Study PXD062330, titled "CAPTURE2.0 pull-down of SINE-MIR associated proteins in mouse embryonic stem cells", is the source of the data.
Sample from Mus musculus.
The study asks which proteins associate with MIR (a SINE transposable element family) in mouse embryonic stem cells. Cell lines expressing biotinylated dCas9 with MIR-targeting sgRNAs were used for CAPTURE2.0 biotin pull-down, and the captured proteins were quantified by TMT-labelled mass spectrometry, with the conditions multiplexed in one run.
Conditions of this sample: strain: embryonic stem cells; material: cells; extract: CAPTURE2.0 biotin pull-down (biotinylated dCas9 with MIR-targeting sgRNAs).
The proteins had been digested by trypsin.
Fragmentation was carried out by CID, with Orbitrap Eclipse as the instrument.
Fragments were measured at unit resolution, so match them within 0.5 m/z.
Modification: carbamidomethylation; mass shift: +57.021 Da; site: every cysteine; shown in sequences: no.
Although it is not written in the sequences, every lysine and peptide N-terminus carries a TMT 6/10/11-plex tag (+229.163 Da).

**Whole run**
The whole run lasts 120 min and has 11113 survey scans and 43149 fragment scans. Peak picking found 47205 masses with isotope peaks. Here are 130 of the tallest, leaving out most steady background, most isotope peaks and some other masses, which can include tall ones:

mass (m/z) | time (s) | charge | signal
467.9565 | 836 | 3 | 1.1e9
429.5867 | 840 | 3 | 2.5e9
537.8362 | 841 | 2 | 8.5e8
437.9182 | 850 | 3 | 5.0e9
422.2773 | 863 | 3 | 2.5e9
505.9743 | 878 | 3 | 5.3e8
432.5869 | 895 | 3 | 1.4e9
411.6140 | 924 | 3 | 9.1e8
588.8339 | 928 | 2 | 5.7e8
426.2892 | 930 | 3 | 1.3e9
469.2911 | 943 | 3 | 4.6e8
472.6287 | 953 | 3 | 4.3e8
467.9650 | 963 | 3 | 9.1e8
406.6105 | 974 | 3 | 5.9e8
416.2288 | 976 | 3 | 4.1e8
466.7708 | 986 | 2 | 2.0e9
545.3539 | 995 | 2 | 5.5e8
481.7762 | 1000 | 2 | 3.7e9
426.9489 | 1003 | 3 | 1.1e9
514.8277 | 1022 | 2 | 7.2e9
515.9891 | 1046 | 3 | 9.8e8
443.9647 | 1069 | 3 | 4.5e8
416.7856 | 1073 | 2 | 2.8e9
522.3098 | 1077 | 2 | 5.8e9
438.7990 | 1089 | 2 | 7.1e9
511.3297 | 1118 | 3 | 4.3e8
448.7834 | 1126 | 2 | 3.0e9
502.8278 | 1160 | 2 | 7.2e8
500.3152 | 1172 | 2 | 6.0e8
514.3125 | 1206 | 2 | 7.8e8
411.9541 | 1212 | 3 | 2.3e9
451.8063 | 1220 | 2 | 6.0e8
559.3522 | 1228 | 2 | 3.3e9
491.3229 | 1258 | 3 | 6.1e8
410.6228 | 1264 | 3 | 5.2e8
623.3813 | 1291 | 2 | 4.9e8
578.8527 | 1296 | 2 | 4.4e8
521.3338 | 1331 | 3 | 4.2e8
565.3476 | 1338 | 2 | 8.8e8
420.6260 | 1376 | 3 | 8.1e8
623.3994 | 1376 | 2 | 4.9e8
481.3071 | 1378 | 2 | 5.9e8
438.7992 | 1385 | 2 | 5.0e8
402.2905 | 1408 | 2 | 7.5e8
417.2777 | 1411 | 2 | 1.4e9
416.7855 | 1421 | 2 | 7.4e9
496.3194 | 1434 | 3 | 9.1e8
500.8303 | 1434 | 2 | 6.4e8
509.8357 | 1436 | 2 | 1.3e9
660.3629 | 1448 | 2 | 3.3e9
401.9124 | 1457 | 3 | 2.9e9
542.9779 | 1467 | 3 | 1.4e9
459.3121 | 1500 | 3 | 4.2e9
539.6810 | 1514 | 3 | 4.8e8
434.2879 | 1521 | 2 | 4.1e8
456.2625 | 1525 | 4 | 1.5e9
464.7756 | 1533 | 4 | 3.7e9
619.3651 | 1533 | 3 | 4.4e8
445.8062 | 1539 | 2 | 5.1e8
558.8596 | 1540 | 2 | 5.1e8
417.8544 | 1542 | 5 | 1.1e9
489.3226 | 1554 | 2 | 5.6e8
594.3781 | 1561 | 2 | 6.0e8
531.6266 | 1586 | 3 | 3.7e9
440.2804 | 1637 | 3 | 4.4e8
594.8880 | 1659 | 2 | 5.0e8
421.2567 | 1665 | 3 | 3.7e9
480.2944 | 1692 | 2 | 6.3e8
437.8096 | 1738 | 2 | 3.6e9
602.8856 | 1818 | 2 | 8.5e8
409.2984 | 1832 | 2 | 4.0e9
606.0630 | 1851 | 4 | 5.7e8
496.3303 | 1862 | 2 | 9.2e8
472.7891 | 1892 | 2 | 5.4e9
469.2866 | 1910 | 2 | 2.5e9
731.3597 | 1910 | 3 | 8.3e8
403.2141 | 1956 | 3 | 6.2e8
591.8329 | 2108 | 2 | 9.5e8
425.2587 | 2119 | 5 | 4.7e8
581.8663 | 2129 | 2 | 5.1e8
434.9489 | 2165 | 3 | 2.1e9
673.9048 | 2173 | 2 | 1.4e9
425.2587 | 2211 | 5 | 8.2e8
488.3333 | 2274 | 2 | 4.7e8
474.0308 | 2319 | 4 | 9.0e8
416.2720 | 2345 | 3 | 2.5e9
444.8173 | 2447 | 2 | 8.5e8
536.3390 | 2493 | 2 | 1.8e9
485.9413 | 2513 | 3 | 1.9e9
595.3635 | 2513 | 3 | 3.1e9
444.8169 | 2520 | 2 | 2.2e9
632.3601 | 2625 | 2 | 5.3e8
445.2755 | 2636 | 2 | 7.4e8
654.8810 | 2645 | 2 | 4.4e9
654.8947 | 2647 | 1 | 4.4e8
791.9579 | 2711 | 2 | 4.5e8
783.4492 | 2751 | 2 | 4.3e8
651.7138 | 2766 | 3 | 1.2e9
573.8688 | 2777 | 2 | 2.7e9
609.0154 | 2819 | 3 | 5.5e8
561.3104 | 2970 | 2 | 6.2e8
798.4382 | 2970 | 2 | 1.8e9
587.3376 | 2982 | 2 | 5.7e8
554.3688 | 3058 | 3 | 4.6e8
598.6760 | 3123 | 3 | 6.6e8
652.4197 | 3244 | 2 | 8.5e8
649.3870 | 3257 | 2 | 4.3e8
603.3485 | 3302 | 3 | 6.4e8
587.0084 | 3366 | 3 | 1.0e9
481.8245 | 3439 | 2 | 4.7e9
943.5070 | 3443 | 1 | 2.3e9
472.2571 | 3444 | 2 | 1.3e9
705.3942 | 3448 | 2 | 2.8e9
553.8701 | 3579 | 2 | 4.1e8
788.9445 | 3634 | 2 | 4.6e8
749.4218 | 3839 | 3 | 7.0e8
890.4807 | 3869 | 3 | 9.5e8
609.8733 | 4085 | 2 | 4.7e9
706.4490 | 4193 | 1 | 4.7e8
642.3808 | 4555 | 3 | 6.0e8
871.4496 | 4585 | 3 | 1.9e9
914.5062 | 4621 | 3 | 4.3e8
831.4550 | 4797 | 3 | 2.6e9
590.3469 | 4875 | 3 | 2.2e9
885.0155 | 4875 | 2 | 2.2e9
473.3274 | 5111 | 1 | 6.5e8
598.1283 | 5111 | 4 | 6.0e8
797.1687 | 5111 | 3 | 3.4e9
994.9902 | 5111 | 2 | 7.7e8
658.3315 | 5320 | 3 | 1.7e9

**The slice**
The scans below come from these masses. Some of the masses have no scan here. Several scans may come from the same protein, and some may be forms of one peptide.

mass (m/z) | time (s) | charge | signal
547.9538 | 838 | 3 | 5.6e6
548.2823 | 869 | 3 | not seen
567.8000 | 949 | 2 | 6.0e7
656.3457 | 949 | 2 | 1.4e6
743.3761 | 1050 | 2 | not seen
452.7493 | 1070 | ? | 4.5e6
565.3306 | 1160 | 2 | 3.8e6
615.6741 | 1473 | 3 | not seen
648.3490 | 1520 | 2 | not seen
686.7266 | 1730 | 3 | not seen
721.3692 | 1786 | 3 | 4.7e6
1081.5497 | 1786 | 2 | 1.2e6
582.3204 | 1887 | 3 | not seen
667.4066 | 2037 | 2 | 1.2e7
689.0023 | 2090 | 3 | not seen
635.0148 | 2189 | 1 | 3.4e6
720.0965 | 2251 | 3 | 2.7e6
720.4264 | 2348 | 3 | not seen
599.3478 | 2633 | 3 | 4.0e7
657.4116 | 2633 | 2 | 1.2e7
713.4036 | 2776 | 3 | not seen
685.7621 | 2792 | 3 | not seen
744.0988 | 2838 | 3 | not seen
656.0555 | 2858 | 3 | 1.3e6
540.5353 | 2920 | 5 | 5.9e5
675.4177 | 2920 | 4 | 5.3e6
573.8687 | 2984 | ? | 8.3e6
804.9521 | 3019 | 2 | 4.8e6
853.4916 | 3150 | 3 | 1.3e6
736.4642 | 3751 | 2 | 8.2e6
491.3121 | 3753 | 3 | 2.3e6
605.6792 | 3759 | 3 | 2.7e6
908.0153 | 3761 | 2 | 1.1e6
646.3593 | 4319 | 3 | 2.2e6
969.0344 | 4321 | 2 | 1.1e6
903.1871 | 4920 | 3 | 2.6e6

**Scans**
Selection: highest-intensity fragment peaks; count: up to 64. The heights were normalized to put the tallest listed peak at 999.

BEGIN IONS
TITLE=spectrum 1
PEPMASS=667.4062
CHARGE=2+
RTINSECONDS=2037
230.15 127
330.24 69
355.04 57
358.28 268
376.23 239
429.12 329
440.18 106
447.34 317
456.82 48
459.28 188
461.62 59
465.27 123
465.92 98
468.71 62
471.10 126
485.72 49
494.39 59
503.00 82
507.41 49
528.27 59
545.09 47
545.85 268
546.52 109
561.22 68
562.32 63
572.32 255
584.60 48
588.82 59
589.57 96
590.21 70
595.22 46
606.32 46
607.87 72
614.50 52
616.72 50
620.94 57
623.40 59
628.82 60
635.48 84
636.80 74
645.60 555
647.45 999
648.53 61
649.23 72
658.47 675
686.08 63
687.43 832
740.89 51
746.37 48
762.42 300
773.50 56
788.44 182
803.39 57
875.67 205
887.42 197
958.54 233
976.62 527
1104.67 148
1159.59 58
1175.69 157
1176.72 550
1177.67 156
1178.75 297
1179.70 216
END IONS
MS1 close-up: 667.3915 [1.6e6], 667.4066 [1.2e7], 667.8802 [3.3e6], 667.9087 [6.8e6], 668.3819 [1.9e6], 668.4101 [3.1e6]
Annotated peaks: y1 +K at 376.23, y2 +A at 447.34, y3 +V at 546.52, y4 +T at 647.45, y5 +D at 762.42, y6 +L at 875.67, y7 +T at 976.62, b1 +Q at 358.28, b2 +T at 459.28, b3 +L at 572.32, b4 +D at 687.43, b5 +T at 788.44, b6 +V at 887.42, b7 +A at 958.54, a1 at 330.24, parent-H2O 2+ at 658.47, y4 iso1 at 648.53
Call: QTLDTVAK (99%)
Source protein: Proliferation marker protein Ki-67 (Mki67, E9PVX6)

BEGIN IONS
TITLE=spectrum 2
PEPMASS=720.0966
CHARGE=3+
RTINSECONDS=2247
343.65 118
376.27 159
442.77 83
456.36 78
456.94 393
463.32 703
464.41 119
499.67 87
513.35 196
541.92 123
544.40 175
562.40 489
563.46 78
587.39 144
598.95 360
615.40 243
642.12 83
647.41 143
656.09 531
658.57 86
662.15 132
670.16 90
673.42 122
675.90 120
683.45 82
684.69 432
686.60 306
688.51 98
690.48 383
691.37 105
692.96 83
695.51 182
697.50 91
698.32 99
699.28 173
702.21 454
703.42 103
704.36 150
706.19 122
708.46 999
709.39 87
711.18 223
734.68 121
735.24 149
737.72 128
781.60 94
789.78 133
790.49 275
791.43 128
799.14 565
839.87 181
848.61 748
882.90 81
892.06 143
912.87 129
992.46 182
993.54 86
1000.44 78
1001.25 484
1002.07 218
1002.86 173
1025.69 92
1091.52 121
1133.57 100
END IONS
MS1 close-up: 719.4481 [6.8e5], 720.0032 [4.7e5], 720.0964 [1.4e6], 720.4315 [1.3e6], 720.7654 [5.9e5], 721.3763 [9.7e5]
Annotated peaks: y1 +K at 376.27, y2 +S at 463.32, y3 +V at 562.40, y4 +Q at 690.48, y9 at 1133.57, y11 2+ +EI at 688.51, b1 +K at 587.39, b2 +V at 686.60, b4 2+ +PE at 456.94, b5 +I at 1025.69, b5 2+ at 513.35, b6 2+ +G at 541.92, b7 2+ +N at 598.95, b8 2+ +N at 656.09, b9 2+ +G at 684.69, b10 2+ +T at 735.24, b11 2+ +Q at 799.14, b13 2+ +VS at 892.06, y3-H2O at 544.40, y4-NH3 at 673.42, a2 at 658.57, y6 or b12 2+ at 848.61, y2 iso1 at 464.41, y3 iso1 at 563.46, y4 iso1 at 691.37
Call: KVPEIGNNGTQVSK (99%)
Source protein: Proliferation marker protein Ki-67 (Mki67, E9PVX6)

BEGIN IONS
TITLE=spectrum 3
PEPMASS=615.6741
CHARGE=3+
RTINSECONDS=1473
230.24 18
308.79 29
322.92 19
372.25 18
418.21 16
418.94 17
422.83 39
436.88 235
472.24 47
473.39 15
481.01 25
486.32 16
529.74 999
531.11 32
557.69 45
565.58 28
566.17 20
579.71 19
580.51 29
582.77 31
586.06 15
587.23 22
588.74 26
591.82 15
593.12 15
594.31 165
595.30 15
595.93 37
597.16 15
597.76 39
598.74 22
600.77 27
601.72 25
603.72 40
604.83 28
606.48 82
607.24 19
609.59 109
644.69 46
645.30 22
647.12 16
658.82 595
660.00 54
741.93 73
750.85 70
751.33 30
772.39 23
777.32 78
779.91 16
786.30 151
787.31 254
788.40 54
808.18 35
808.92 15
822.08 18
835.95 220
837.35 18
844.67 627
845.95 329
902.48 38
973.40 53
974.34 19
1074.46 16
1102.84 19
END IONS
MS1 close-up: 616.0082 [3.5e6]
Annotated peaks: y8 at 902.48, y9 +A at 973.40, b2 +GK at 644.69, b4 2+ +VE at 436.88, b7 2+ +ADE at 594.31, b8 2+ +E at 658.82, b11 2+ +PSA at 786.30, b12 2+ +V at 835.95, a4 at 844.67, b6 2+ or y5 at 529.74, y9 iso1 at 974.34
Call: GKVEADEEPSAVR (99%)
Source protein: Proliferation marker protein Ki-67 (Mki67, E9PVX6)

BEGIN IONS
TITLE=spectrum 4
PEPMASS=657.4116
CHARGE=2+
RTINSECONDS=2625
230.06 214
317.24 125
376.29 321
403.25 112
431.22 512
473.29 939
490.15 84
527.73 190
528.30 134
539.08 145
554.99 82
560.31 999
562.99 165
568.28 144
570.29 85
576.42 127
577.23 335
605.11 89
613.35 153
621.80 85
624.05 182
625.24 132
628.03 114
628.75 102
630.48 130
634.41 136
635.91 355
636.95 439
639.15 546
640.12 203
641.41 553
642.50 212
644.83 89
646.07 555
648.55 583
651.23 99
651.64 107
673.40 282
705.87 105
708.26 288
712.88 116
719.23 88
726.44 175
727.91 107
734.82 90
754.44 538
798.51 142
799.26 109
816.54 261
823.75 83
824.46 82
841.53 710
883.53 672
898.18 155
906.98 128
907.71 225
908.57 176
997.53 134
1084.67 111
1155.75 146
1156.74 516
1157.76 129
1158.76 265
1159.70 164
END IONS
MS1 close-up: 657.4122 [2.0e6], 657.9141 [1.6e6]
Annotated peaks: y1 +K at 376.29, y2 +P at 473.29, y3 +S at 560.31, y4 +L at 673.40, y6 +PL at 883.53, y7 +N at 997.53, b1 +S at 317.24, b2 +N at 431.22, b3 +P at 528.30, b4 +L at 641.41, b5 +L at 754.44, b6 +S at 841.53, b6-NH3 at 824.46, a2 at 403.25, a4 at 613.35, a5 at 726.44, parent-H2O 2+ at 648.55, b4 iso1 at 642.50
Call: SNPLLSPK (99%)
Source protein: Proliferation marker protein Ki-67 (Mki67, E9PVX6)

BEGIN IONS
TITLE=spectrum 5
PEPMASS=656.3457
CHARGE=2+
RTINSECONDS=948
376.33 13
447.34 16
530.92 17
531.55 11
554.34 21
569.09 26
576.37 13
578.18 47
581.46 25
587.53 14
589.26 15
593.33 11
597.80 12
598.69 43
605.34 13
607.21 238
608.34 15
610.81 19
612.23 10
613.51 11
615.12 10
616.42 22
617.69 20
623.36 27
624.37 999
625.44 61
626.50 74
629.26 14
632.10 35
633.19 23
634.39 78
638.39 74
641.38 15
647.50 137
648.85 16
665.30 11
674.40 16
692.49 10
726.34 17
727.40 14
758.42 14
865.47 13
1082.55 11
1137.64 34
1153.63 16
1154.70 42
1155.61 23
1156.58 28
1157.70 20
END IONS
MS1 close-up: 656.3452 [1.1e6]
Annotated peaks: parent-H2O 2+ at 647.50
Call: TEEM(+15.99)EAK (90%)
Source protein: Proliferation marker protein Ki-67 (Mki67, E9PVX6)

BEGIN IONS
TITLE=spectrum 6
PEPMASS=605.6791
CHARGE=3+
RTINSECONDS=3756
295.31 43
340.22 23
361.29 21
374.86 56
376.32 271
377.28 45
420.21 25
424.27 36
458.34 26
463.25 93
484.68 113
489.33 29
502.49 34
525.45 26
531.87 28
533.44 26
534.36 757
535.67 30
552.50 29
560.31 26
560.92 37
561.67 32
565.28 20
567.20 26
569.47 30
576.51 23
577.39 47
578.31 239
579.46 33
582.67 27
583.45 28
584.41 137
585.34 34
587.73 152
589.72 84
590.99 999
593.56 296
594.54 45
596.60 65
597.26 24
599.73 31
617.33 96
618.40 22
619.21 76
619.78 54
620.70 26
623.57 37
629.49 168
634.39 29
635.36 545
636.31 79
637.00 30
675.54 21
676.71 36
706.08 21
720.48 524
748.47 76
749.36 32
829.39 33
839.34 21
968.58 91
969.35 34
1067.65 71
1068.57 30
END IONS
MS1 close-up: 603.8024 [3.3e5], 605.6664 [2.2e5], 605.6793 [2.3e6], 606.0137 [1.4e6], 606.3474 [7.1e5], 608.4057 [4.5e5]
Annotated peaks: y1 +K at 376.32, y2 +S at 463.25, y3 +D at 578.31, y4 +G at 635.36, y5 +L at 748.47, y6 2+ +V at 424.27, b4 at 629.49, b7 +PLE at 968.58, b7 2+ at 484.68, b8 +V at 1067.65, b8 2+ at 534.36, b9 2+ +L at 590.99, b12 2+ +GDS at 720.48, y3-H2O at 560.31, y4-H2O at 617.33, y1 iso1 at 377.28, y3 iso1 at 579.46, y4 iso1 at 636.31, y5 iso1 at 749.36, b8 iso1 at 1068.57
Call: DGVQPLEVLGDSK (99%)
Source protein: Proliferation marker protein Ki-67 (Mki67, E9PVX6)

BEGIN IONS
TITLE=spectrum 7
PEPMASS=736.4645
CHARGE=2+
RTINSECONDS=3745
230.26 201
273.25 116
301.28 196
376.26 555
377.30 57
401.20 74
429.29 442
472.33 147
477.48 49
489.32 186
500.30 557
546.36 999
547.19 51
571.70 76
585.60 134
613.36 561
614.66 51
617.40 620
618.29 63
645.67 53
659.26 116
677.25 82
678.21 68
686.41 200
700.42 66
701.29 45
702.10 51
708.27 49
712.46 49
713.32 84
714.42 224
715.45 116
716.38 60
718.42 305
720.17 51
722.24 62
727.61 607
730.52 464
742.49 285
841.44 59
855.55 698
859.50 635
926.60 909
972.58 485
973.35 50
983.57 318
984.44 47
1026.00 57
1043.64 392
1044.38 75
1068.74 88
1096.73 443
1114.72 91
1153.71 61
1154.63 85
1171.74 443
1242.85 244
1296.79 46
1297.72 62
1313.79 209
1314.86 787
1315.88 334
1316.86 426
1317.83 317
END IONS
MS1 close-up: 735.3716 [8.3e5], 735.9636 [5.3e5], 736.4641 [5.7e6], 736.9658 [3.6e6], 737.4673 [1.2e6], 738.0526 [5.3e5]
Annotated peaks: y1 +K at 376.26, y2 +L at 489.32, y3 +G at 546.36, y4 +A at 617.40, y5 +L at 730.52, y6 +E at 859.50, y7 +L at 972.58, y8 +A at 1043.64, y9 +Q at 1171.74, b1 +A at 301.28, b2 +Q at 429.29, b3 +A at 500.30, b4 +L at 613.36, b5 +E at 742.49, b6 +L at 855.55, b7 +A at 926.60, b8 +G at 983.57, b9 +L at 1096.73, y5-H2O at 712.46, y6-H2O at 841.44, y9-H2O at 1153.71, y9-NH3 at 1154.63, a1 at 273.25, a2 at 401.20, a3 at 472.33, a5 at 714.42, a9 at 1068.74, parent-H2O 2+ at 727.61, y1 iso1 at 377.30, y3 iso1 at 547.19, y4 iso1 at 618.29, b8 iso1 at 984.44
Call: AQALELAGLK (99%)
Source protein: Proliferation marker protein Ki-67 (Mki67, E9PVX6)

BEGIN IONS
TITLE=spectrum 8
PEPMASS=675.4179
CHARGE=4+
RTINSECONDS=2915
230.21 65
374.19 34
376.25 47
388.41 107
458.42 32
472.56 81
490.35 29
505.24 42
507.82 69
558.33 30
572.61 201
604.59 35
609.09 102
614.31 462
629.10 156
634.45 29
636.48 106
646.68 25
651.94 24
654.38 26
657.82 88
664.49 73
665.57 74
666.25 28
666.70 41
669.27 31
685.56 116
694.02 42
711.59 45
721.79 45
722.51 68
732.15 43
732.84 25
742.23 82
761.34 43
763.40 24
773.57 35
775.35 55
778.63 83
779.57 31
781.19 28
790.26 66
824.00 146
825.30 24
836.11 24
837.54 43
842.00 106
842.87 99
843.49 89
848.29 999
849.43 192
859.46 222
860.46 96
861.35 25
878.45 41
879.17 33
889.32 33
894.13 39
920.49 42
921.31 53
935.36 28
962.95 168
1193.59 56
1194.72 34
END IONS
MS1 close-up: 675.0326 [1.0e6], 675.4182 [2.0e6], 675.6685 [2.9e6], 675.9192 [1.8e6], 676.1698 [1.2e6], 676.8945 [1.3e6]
Annotated peaks: y1 +K at 376.25, y2 +E at 505.24, y3 +E at 634.45, y5 +PQ at 859.46, y6 2+ +K at 609.09, y9 2+ +ILI at 778.63, y10 2+ +E at 843.49, y11 2+ +A at 878.45, y13 2+ +PA at 962.95, b3 2+ +TSK at 388.41, b5 2+ +PA at 472.56, b7 2+ +AE at 572.61, b8 2+ +I at 629.10, b9 2+ +L at 685.56, b10 2+ +I at 742.23, b11 3+ +K at 614.31, y5 iso1 at 860.46
Call: TSKPAAEILIKPQEEK (99%)
Source protein: Proliferation marker protein Ki-67 (Mki67, E9PVX6)

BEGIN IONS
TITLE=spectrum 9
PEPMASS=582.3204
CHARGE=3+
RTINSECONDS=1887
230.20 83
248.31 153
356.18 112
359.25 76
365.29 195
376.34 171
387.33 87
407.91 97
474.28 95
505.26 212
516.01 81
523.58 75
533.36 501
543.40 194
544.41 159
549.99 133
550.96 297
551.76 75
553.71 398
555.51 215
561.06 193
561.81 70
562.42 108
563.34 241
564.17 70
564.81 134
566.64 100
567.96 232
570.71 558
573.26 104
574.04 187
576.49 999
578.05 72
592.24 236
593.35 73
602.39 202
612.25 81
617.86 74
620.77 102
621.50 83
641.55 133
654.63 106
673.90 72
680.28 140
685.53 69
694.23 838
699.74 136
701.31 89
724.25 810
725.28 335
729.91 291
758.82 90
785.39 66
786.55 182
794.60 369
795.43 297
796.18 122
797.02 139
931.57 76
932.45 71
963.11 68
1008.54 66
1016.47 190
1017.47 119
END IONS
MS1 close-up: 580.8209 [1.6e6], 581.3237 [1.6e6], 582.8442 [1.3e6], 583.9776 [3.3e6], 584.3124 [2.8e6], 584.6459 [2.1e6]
Annotated peaks: y1 +K at 376.34, y2 +E at 505.26, y3 +S at 592.24, y4 2+ +H at 365.29, y6 +SD at 931.57, y10 2+ at 694.23, b3 +EIT at 573.26, b4 +Q at 701.31, b5 2+ +I at 407.91, b7 +SD at 1016.47, b9 2+ +HS at 620.77, parent-H2O 3+ at 576.49, y3 iso1 at 593.35, b7 iso1 at 1017.47
Call: EITQISDHSEK (99%)
Source protein: Proliferation marker protein Ki-67 (Mki67, E9PVX6)

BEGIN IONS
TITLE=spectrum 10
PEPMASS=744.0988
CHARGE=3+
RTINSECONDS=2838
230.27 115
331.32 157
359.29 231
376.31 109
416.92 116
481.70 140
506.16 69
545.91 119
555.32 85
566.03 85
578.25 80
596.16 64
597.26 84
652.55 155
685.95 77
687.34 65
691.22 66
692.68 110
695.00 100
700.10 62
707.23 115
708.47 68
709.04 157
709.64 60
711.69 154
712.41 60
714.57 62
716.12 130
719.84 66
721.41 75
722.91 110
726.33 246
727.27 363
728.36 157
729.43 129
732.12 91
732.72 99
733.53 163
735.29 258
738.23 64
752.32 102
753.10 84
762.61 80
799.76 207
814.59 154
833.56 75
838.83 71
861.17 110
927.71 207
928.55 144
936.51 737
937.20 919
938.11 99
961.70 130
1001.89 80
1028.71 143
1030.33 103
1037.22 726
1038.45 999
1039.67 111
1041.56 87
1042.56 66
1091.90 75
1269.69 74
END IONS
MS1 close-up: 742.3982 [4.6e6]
Annotated peaks: y1 +K at 376.31, y2 +K at 733.53, y3 2+ +V at 416.92, y4 +E at 961.70, y4 2+ at 481.70, y5 2+ +E at 545.91, y7 2+ +NV at 652.55, y8 2+ +I at 709.04, y9 2+ +S at 752.32, y11 2+ +GD at 838.83, y13 2+ +PV at 936.51, b1 +E at 359.29, b3 +PV at 555.32, b5 +GD at 727.27, b8 +SIN at 1041.56, b10 +VE at 1269.69, a1 at 331.32, b6 or y3-H2O at 814.59, b7 or y13-H2O 2+ at 927.71, parent-H2O 3+ at 738.23, b5 iso1 at 728.36, b8 iso1 at 1042.56
Call: EPVGDSINVEEVKK (99%)
Source protein: Proliferation marker protein Ki-67 (Mki67, E9PVX6)

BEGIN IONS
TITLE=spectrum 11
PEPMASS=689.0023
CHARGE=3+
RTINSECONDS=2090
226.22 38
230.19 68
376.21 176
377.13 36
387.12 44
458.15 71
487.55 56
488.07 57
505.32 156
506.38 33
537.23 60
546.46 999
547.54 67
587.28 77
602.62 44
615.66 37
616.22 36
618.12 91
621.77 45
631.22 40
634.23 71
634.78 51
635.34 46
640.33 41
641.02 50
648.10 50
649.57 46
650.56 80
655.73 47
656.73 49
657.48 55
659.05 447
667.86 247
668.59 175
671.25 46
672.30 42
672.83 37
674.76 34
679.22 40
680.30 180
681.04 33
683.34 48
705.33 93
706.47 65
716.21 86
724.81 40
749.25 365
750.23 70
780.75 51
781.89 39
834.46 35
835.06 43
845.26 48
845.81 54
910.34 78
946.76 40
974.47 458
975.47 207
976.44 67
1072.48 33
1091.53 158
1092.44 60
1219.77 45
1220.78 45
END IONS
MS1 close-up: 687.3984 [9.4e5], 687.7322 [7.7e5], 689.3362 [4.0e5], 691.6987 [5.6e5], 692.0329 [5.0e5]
Annotated peaks: y1 +K at 376.21, y2 +E at 505.32, y3 +E at 634.23, y4 +A at 705.33, y5 +E at 834.46, y7 +PC at 1091.53, y7 2+ at 546.46, y9 2+ +PQ at 659.05, b4 at 618.12, b5 +M at 749.25, b7 +PQ at 974.47, b11 2+ at 716.21, y9-NH3 2+ at 650.56, y1 iso1 at 377.13, y2 iso1 at 506.38, b5 iso1 at 750.23, b7 iso1 at 975.47, y7 iso1 at 1092.44
Call: GTTEMPQPCEAEEK (99%)
Source protein: Proliferation marker protein Ki-67 (Mki67, E9PVX6)

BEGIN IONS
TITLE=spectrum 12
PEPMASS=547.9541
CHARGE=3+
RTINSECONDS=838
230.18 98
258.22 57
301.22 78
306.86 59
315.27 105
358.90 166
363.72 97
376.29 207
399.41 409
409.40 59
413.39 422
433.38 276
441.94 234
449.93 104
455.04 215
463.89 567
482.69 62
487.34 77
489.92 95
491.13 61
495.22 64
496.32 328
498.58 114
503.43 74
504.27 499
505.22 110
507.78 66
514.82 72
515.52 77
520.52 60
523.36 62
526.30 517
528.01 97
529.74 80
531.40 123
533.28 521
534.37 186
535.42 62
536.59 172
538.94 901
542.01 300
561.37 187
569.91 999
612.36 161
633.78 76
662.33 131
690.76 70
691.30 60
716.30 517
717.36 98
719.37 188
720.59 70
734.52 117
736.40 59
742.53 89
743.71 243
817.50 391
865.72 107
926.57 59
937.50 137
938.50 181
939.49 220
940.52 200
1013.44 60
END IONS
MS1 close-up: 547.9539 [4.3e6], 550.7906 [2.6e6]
Annotated peaks: y3 +NSR at 376.29, y4 +Q at 504.27, y6 +PD at 716.30, y6 2+ at 358.90, y7 +T at 817.50, y7 2+ at 409.40, y9 +PV at 1013.44, b2 +RE at 515.52, b2 2+ at 258.22, b3 2+ +N at 315.27, b4 2+ +P at 363.72, b5 2+ +V at 413.39, b6 +T at 926.57, b6 2+ at 463.89, b8 2+ +PD at 569.91, b9 2+ +Q at 633.78, b11 2+ +NS at 734.52, y8-H2O 2+ at 449.93, b3-NH3 at 612.36, b6-H2O 2+ at 455.04, b7-H2O 2+ at 503.43, parent-H2O 3+ at 542.01, y4 iso1 at 505.22, y6 iso1 at 717.36
Call: RENPVTPDQNSR (99%)
Source protein: Proliferation marker protein Ki-67 (Mki67, E9PVX6)

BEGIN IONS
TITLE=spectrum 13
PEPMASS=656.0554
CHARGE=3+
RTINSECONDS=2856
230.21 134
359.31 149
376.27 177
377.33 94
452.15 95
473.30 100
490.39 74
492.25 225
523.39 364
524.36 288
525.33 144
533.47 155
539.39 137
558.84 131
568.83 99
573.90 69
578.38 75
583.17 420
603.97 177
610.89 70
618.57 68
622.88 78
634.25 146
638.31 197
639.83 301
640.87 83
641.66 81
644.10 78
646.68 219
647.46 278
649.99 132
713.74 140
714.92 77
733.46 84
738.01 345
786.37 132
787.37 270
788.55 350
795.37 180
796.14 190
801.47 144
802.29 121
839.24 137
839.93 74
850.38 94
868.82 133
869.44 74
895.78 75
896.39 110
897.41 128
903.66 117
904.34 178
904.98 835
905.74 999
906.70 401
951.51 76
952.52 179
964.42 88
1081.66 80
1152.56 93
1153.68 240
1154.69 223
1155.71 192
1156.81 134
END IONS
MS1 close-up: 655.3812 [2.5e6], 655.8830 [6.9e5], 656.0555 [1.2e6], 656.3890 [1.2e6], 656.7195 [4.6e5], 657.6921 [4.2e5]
Annotated peaks: y1 +K at 376.27, y2 +K at 733.46, y4 +GI at 903.66, y6 2+ +NV at 558.84, y10 2+ at 738.01, y11 2+ +D at 795.37, b2 +FD at 492.25, b6 at 850.38, b7 +N at 964.42, b11 2+ at 796.14, y1-NH3 at 359.31, b8-H2O 2+ at 523.39
Call: FDASAENVGIKK (99%)
Source protein: Proliferation marker protein Ki-67 (Mki67, E9PVX6)

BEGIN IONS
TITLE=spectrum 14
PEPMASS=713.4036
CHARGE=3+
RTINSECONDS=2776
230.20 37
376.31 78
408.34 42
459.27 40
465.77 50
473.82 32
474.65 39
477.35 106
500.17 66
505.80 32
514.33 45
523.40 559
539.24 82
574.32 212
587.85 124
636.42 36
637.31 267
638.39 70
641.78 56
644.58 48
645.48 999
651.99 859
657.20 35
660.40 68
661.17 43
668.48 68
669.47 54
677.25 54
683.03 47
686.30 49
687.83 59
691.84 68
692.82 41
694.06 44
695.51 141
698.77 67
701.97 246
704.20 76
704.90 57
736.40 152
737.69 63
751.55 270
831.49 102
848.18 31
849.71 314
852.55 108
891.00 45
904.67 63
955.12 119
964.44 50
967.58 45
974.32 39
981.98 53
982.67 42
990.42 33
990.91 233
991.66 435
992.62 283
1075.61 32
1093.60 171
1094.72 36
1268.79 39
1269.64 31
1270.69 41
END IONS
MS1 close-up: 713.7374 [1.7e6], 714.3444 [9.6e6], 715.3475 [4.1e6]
Annotated peaks: y1 +K at 376.31, y2 +T at 477.35, y3 +C at 637.31, y4 +V at 736.40, y5 +I at 849.71, y7 +ED at 1093.60, y10 2+ +KED at 848.18, y11 2+ +L at 904.67, b5 2+ at 523.40, b6 2+ +E at 587.85, b7 2+ +D at 645.48, b8 2+ +I at 701.97, b9 2+ +V at 751.55, y2-H2O at 459.27, y7-H2O at 1075.61, b10 2+ or y5-H2O at 831.49, y3 iso1 at 638.39, y7 iso1 at 1094.72
Call: TLKEDEDIVCTK (99%)
Source protein: Proliferation marker protein Ki-67 (Mki67, E9PVX6)

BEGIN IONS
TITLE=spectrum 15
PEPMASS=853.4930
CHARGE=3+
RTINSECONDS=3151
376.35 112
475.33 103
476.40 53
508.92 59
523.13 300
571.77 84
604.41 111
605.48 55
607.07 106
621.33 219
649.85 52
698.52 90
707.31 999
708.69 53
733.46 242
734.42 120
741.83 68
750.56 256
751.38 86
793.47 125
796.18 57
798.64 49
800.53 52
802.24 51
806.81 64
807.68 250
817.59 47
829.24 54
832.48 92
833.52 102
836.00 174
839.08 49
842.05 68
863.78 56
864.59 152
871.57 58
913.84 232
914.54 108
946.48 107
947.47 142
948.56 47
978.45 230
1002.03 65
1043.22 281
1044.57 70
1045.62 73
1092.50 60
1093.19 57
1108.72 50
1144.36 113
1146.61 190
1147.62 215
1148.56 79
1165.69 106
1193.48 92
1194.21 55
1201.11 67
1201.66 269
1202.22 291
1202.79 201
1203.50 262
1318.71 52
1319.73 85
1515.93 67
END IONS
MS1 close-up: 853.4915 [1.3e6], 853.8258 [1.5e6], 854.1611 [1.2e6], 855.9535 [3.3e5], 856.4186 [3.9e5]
Annotated peaks: y1 +K at 376.35, y2 +V at 475.33, y3 +E at 604.41, y4 +E at 733.46, y5 +V at 832.48, y6 +N at 946.48, y8 +SI at 1146.61, y10 +GD at 1318.71, b5 at 1044.57, b5 2+ at 523.13, b6 2+ +P at 571.77, b7 2+ +V at 621.33, b9 2+ +GD at 707.31, b10 2+ +S at 750.56, b13 2+ +INV at 913.84, b14 2+ +E at 978.45, y3 iso1 at 605.48, y4 iso1 at 734.42
Call: NTLKEPVGDSINVEEVK (99%)
Source protein: Proliferation marker protein Ki-67 (Mki67, E9PVX6)

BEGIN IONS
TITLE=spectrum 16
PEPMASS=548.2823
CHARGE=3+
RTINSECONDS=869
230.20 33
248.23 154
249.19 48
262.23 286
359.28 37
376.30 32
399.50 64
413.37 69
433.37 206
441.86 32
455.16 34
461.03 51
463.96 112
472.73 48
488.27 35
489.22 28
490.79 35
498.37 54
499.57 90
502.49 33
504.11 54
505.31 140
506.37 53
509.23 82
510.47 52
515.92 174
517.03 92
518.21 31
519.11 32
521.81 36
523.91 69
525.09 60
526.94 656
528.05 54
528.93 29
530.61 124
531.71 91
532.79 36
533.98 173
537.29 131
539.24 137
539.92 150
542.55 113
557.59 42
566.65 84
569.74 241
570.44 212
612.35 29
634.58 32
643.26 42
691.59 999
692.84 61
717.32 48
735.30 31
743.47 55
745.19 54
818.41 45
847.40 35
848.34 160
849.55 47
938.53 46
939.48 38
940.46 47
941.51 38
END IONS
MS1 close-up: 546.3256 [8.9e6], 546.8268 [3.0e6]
Annotated peaks: y2 +SR at 262.23, y4 +QN(+0.98) at 505.31, y6 +PD at 717.32, y7 +T at 818.41, b6 2+ at 463.96, b8 2+ +PD at 569.74, b10 2+ +QN(+0.98) at 691.59, b3-NH3 at 612.35, parent-H2O 3+ at 542.55, y4 iso1 at 506.37
Call: RENPVTPDQN(+0.98)SR (80%) / RENPVTPDQ(+0.98)NSR (10%)
The site of the modification is ambiguous.
Source protein: Proliferation marker protein Ki-67 (Mki67, E9PVX6)

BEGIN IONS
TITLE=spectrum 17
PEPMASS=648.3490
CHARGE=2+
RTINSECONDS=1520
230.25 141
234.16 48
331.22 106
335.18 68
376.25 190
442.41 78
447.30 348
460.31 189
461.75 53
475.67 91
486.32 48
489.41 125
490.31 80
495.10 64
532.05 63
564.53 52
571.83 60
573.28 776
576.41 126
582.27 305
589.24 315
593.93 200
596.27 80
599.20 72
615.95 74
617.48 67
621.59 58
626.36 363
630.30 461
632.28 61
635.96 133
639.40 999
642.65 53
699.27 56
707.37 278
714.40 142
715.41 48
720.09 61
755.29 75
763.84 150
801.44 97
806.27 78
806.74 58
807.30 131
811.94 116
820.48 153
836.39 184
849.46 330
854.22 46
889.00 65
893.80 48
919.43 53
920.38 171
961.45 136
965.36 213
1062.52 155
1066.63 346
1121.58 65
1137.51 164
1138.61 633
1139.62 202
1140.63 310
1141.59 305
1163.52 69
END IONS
Annotated peaks: y1 +K at 376.25, y2 +A at 447.30, y3 +E at 576.41, y4 +M at 707.37, y5 +E at 836.39, y6 +E at 965.36, b1 +T at 331.22, b2 +E at 460.31, b3 +E at 589.24, b5 +ME at 849.46, b6 +A at 920.38, parent-H2O 2+ at 639.40
Call: TEEMEAK (99%)
Source protein: Proliferation marker protein Ki-67 (Mki67, E9PVX6)

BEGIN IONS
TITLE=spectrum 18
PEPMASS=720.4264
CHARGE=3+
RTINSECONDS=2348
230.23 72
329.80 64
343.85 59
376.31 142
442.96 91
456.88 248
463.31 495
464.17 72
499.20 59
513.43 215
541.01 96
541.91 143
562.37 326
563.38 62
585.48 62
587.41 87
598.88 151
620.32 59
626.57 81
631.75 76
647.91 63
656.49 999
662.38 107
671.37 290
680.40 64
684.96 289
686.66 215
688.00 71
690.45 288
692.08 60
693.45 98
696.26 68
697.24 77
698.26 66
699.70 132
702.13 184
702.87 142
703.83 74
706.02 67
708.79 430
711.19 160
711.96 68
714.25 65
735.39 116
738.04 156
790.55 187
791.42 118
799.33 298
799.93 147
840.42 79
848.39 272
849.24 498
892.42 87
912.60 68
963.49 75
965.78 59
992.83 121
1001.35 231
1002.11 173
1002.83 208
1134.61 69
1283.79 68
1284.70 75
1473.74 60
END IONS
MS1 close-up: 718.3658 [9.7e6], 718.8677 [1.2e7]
Against scan 2, this peptide measures about 0.99 Da heavier. Recurring here: that scan's b9 2+, b10 2+, b11 2+, b13 2+, y1, y2, y3 and y4.
Annotated peaks: y1 +K at 376.31, y2 +S at 463.31, y3 +V at 562.37, y4 +Q at 690.45, y6 +GT at 848.39, y7 +N(+0.98) at 963.49, y9 +GN at 1134.61, y12 +PEI at 1473.74, b1 +K at 587.41, b2 2+ +V at 343.85, b4 +PE at 912.60, b4 2+ at 456.88, b5 2+ +I at 513.43, b6 2+ +G at 541.91, b7 2+ +N at 598.88, b8 2+ +N(+0.98) at 656.49, b9 2+ +G at 684.96, b10 2+ +T at 735.39, b11 2+ +Q at 799.33, b12 2+ +V at 849.24, b13 2+ +S at 892.42, b11-H2O 2+ at 790.55, y2 iso1 at 464.17, y3 iso1 at 563.38
Call: KVPEIGNN(+0.98)GTQVSK (99%)
Source protein: Proliferation marker protein Ki-67 (Mki67, E9PVX6)

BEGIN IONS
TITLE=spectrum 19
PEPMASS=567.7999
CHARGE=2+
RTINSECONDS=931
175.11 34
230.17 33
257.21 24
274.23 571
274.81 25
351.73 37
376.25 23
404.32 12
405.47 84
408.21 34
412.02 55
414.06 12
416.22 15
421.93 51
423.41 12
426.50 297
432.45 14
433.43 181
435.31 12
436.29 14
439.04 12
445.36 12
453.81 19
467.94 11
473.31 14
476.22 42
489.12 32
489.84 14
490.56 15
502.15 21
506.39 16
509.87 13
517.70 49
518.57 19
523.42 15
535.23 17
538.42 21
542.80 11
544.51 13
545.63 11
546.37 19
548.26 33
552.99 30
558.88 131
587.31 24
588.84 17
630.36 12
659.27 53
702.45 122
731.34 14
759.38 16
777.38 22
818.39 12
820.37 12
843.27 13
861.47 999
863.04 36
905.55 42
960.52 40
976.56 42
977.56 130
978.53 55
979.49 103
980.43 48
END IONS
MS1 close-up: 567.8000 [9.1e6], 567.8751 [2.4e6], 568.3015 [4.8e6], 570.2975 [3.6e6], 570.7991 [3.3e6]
Annotated peaks: y1 +R at 175.11, y2 +V at 274.23, y4 +SD at 476.22, b5 at 659.27, b7 +SD at 861.47, b8 +V at 960.52, y2-NH3 at 257.21, y5-H2O at 587.31, parent-H2O 2+ at 558.88
Call: GVSGESDVR (90%)
Source protein: Proliferation marker protein Ki-67 (Mki67, E9PVX6)

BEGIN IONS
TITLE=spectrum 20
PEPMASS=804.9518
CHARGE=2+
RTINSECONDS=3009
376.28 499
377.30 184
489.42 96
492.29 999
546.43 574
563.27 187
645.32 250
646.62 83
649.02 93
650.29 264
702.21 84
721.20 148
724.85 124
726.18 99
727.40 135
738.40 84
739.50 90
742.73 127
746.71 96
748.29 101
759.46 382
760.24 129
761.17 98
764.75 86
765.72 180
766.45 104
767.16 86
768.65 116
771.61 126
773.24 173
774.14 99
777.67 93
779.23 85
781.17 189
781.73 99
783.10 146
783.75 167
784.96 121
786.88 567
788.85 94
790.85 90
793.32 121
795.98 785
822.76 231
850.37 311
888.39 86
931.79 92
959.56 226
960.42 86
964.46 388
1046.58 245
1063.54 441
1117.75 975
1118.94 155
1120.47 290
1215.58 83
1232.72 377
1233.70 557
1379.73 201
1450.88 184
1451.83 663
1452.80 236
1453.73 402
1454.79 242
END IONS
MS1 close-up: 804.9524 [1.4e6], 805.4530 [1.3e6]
Against scan 13, the neutral mass is about 357.26 Da lighter. The peaks in common include that scan's b2, b6, b7 and y1. Moved by the same mass: scan 13's y4 to 546.43 (y3 here).
Annotated peaks: y1 +K at 376.28, y2 +I at 489.42, y3 +G at 546.43, y4 +V at 645.32, y5 +N at 759.46, y6 +E at 888.39, y7 +A at 959.56, y8 +S at 1046.58, y9 +A at 1117.75, y10 +D at 1232.72, b2 +FD at 492.29, b3 +A at 563.27, b4 +S at 650.29, b6 +AE at 850.37, b7 +N at 964.46, b8 +V at 1063.54, b9 +G at 1120.47, b10 +I at 1233.70, b10-H2O at 1215.58, parent-H2O 2+ at 795.98, y7 iso1 at 960.42, y9 iso1 at 1118.94
Call: FDASAENVGIK (99%)
Source protein: Proliferation marker protein Ki-67 (Mki67, E9PVX6)

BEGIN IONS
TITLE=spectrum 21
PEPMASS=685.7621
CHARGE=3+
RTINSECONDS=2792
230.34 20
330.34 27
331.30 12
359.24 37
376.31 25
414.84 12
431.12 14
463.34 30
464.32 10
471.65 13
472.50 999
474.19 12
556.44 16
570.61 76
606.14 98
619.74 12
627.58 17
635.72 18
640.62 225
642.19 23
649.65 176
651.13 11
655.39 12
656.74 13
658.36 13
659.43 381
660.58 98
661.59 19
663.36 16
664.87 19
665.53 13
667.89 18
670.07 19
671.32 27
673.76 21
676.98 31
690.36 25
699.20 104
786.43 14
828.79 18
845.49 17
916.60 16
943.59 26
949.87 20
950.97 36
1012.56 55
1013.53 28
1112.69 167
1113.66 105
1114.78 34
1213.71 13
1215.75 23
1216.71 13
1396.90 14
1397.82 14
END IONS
Annotated peaks: y1 +K at 376.31, y2 +S at 463.34, y4 +PV at 659.43, y6 +SV at 845.49, y7 +A at 916.60, y9 +PV at 1112.69, y11 2+ +ID at 671.32, b4 at 943.59, b4 2+ at 472.50, b6 2+ +PV at 570.61, b7 2+ +A at 606.14, b8 2+ +S at 649.65, b9 +V at 1396.90, b9 2+ at 699.20, y1-NH3 at 359.24, b8-H2O 2+ at 640.62, a5 at 1012.56, y2 iso1 at 464.32, y4 iso1 at 660.58, y9 iso1 at 1113.66, b9 iso1 at 1397.82
Call: QKIDPVASVPVSK (99%)
Source protein: Proliferation marker protein Ki-67 (Mki67, E9PVX6)

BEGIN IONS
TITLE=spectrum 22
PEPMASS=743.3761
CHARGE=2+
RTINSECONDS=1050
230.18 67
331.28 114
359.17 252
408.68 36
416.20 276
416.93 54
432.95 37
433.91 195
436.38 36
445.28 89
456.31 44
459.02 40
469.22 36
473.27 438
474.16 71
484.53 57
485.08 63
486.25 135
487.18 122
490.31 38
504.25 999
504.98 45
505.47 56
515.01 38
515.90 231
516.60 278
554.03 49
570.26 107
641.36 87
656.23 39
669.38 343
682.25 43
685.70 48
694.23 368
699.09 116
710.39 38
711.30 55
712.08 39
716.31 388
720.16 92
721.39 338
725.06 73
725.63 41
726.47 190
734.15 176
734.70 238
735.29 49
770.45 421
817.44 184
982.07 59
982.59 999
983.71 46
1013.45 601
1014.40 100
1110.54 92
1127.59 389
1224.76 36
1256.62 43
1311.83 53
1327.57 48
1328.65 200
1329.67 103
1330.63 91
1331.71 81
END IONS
Relative to scan 12, the neutral mass is about 156.10 Da lighter. The peaks in common include that scan's y4, y6, y7 and y9. Shifted by that mass: scan 12's b2 to 359.17 (b1 here), b6 to 770.45 (b5 here).
Annotated peaks: y4 at 504.25, y6 +PD at 716.31, y7 +T at 817.44, y9 +PV at 1013.45, y10 +N at 1127.59, b1 +E at 359.17, b2 +N at 473.27, b3 +P at 570.26, b4 +V at 669.38, b5 +T at 770.45, b7 +PD at 982.59, b8 +Q at 1110.54, y4-H2O at 486.25, b2-NH3 at 456.31, a1 at 331.28, a2 at 445.28, a4 at 641.36, parent-H2O 2+ at 734.70, b2 iso1 at 474.16, b7 iso1 at 983.71, y9 iso1 at 1014.40
Call: ENPVTPDQNSR (99%)
Source protein: Proliferation marker protein Ki-67 (Mki67, E9PVX6)

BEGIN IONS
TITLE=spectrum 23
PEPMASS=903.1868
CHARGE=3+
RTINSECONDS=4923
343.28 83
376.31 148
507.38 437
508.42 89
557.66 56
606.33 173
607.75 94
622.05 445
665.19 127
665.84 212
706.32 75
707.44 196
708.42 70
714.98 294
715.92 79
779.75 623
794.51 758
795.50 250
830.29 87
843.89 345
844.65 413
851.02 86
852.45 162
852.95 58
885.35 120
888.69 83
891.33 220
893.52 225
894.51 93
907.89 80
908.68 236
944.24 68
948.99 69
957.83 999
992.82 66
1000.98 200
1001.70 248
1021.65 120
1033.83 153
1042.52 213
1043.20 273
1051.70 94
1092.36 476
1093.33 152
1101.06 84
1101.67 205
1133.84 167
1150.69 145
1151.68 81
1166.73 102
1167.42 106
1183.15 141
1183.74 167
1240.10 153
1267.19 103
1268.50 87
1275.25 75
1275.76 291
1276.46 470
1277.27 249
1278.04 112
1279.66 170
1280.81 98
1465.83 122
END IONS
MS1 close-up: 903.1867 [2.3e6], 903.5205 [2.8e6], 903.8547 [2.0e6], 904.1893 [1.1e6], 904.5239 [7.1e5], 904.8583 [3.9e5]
Annotated peaks: y1 +K at 376.31, y2 +M at 507.38, y3 +V at 606.33, y4 +T at 707.44, y5 +S at 794.51, y6 +V at 893.52, y7 +Q at 1021.65, y8 +E at 1150.69, y9 +E at 1279.66, y11 +SV at 1465.83, y16 2+ at 1133.84, y17 2+ +V at 1183.15, b1 +I at 343.28, b6 2+ at 557.66, b7 2+ +E at 622.05, b9 2+ +SV at 714.98, b10 2+ +E at 779.75, b11 2+ +E at 843.89, b12 2+ +Q at 907.89, b13 2+ +V at 957.83, b14 2+ +S at 1000.98, b15 2+ +T at 1051.70, b16 2+ +V at 1101.06, b17 2+ +M at 1166.73, b16-H2O 2+ at 1092.36, y2 iso1 at 508.42, y4 iso1 at 708.42, y5 iso1 at 795.50, y6 iso1 at 894.51, y8 iso1 at 1151.68, y9 iso1 at 1280.81
Call: IVSNKLESVEEQVSTVMK (99%)
Source protein: Proliferation marker protein Ki-67 (Mki67, E9PVX6)

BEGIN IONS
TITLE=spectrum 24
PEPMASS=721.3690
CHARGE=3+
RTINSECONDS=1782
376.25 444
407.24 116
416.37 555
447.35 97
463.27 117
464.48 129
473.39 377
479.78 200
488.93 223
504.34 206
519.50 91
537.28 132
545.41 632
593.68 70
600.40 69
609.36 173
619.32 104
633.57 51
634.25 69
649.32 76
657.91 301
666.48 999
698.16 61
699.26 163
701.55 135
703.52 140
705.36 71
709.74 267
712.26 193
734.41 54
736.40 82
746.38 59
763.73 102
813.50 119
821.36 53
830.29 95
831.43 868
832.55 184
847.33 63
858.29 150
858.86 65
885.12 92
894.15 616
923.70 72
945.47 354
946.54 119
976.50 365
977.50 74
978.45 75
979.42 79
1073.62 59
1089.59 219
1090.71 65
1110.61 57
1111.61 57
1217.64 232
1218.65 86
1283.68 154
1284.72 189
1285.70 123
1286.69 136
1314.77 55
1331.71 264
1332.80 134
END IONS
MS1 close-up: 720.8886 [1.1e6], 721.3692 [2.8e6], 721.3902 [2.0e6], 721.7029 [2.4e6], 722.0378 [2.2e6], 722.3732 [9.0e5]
Annotated peaks: y1 +K at 376.25, y2 +A at 447.35, y3 +G at 504.34, y4 +D at 619.32, y5 +D at 734.41, y6 +P at 831.43, y6 2+ at 416.37, y7 +N at 945.47, y7 2+ at 473.39, y8 +Q at 1073.62, y8 2+ at 537.28, y9 2+ +L at 593.68, b5 at 746.38, b6 +T at 847.33, b7 +E at 976.50, b7 2+ at 488.93, b8 +L at 1089.59, b8 2+ at 545.41, b9 +Q at 1217.64, b9 2+ at 609.36, b10 +N at 1331.71, b10 2+ at 666.48, b14 2+ at 858.29, b15 2+ +A at 894.15, y6-H2O at 813.50, y10-H2O 2+ at 649.32, b15-H2O 2+ at 885.12, y6 iso1 at 832.55, y7 iso1 at 946.54, b7 iso1 at 977.50, b8 iso1 at 1090.71, b9 iso1 at 1218.65, b10 iso1 at 1332.80
Call: TASQETELQNPDDGAK (99%)
Source protein: Proliferation marker protein Ki-67 (Mki67, E9PVX6)

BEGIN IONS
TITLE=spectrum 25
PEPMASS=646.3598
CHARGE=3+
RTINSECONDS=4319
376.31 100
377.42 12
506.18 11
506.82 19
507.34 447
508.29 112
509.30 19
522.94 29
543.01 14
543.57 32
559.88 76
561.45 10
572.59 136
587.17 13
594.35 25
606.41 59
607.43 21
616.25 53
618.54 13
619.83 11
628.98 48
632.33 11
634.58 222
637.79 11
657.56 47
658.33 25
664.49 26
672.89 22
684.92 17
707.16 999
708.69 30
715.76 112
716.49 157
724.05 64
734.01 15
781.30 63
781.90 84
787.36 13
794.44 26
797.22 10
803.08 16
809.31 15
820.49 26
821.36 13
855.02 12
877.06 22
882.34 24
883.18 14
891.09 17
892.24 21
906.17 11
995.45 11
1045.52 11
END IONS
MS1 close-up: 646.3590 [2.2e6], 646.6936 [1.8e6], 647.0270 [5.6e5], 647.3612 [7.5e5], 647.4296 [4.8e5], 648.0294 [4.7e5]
Against scan 23, this peptide measures about 770.48 Da lighter. The peaks in common include scan 23's y1, y2, y3 and y5. Shifted by that mass, divided by the ion's charge: scan 23's b12 2+ to 522.94 (b7 2+ here), b13 2+ to 572.59 (b8 2+ here), b16 2+ to 715.76 (b11 2+ here).
Annotated peaks: y1 +K at 376.31, y2 +M at 507.34, y3 +V at 606.41, y5 +ST at 794.44, b7 2+ at 522.94, b8 2+ +V at 572.59, b11 2+ +STV at 715.76, b11-H2O 2+ at 707.16, y1 iso1 at 377.42, y2 iso1 at 508.29, y3 iso1 at 607.43
Call: LESVEEQVSTVMK (99%)
Source protein: Proliferation marker protein Ki-67 (Mki67, E9PVX6)

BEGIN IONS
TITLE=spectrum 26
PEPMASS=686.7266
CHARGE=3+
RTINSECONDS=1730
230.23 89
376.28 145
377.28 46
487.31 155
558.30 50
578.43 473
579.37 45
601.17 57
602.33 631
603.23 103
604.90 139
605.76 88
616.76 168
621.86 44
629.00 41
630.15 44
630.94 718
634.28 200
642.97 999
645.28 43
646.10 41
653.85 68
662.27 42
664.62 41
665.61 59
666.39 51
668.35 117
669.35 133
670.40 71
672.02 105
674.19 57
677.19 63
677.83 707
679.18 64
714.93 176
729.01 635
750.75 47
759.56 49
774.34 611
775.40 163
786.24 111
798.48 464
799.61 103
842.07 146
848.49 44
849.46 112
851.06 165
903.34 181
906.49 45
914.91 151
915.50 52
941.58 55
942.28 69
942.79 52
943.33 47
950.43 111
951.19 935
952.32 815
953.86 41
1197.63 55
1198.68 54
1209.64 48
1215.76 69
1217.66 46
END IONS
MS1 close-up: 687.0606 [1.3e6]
Annotated peaks: y1 +K at 376.28, y3 +PE at 602.33, y5 +PV at 798.48, y6 2+ +K at 578.43, y7 2+ +E at 642.97, y10 2+ +ATD at 786.24, y11 2+ +E at 851.06, b3 +QEA at 558.30, b5 +TD at 774.34, b6 +E at 903.34, b7 2+ +K at 630.94, b9 2+ +PV at 729.01, b7-H2O 2+ at 621.86, b2 or y2-H2O at 487.31, b11 2+ or y11-H2O 2+ at 842.07, y1 iso1 at 377.28, y3 iso1 at 603.23, b5 iso1 at 775.40, y5 iso1 at 799.61
Call: QEATDEKPVPEK (99%)
Source protein: Proliferation marker protein Ki-67 (Mki67, E9PVX6)

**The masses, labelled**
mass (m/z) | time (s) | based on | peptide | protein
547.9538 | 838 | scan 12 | RENPVTPDQNSR | Mki67
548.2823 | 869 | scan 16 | RENPVTPDQN(+0.98)SR (site uncertain) | Mki67
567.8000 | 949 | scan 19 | GVSGESDVR | Mki67
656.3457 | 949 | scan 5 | TEEM(+15.99)EAK | Mki67
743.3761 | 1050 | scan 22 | ENPVTPDQNSR | Mki67
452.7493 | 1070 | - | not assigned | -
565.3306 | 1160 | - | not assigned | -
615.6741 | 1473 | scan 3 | GKVEADEEPSAVR | Mki67
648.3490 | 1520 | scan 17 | TEEMEAK | Mki67
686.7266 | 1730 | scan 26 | QEATDEKPVPEK | Mki67
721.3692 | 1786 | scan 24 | TASQETELQNPDDGAK | Mki67
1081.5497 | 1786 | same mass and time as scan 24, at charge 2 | TASQETELQNPDDGAK | Mki67
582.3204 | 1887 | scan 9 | EITQISDHSEK | Mki67
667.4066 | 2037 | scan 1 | QTLDTVAK | Mki67
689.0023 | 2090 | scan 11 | GTTEMPQPCEAEEK | Mki67
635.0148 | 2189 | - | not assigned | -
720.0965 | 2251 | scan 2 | KVPEIGNNGTQVSK | Mki67
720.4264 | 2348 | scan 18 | KVPEIGNN(+0.98)GTQVSK | Mki67
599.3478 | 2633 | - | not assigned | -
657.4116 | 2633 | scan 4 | SNPLLSPK | Mki67
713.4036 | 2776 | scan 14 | TLKEDEDIVCTK | Mki67
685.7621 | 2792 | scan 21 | QKIDPVASVPVSK | Mki67
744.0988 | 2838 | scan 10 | EPVGDSINVEEVKK | Mki67
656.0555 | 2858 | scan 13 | FDASAENVGIKK | Mki67
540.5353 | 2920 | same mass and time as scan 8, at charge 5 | TSKPAAEILIKPQEEK | Mki67
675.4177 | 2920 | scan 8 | TSKPAAEILIKPQEEK | Mki67
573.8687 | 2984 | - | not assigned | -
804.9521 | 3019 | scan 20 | FDASAENVGIK | Mki67
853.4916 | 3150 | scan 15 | NTLKEPVGDSINVEEVK | Mki67
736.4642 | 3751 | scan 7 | AQALELAGLK | Mki67
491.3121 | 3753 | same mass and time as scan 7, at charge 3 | AQALELAGLK | Mki67
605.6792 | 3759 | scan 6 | DGVQPLEVLGDSK | Mki67
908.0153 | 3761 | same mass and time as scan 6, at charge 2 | DGVQPLEVLGDSK | Mki67
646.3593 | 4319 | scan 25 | LESVEEQVSTVMK | Mki67
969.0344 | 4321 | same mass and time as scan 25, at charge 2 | LESVEEQVSTVMK | Mki67
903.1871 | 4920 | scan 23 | IVSNKLESVEEQVSTVMK | Mki67

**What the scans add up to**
- Scans 1, 2, 3, 4, 5, 6, 7, 8, 9, 10, 11, 12, 13, 14, 15, 16, 17, 18, 19, 20, 21, 22, 23, 24, 25 and 26: 23 peptides of Proliferation marker protein Ki-67 (Mki67, E9PVX6). These scans cover residues 2691-2708, 2712-2724, 2734-2743, 2789-2801, 2815-2828, 2833-2840, 2853-2876, 2929-2936, 2958-2969, 2991-3027, 3041-3052, 3059-3074, 3093-3131 and 3160-3171 of its 3177 residues.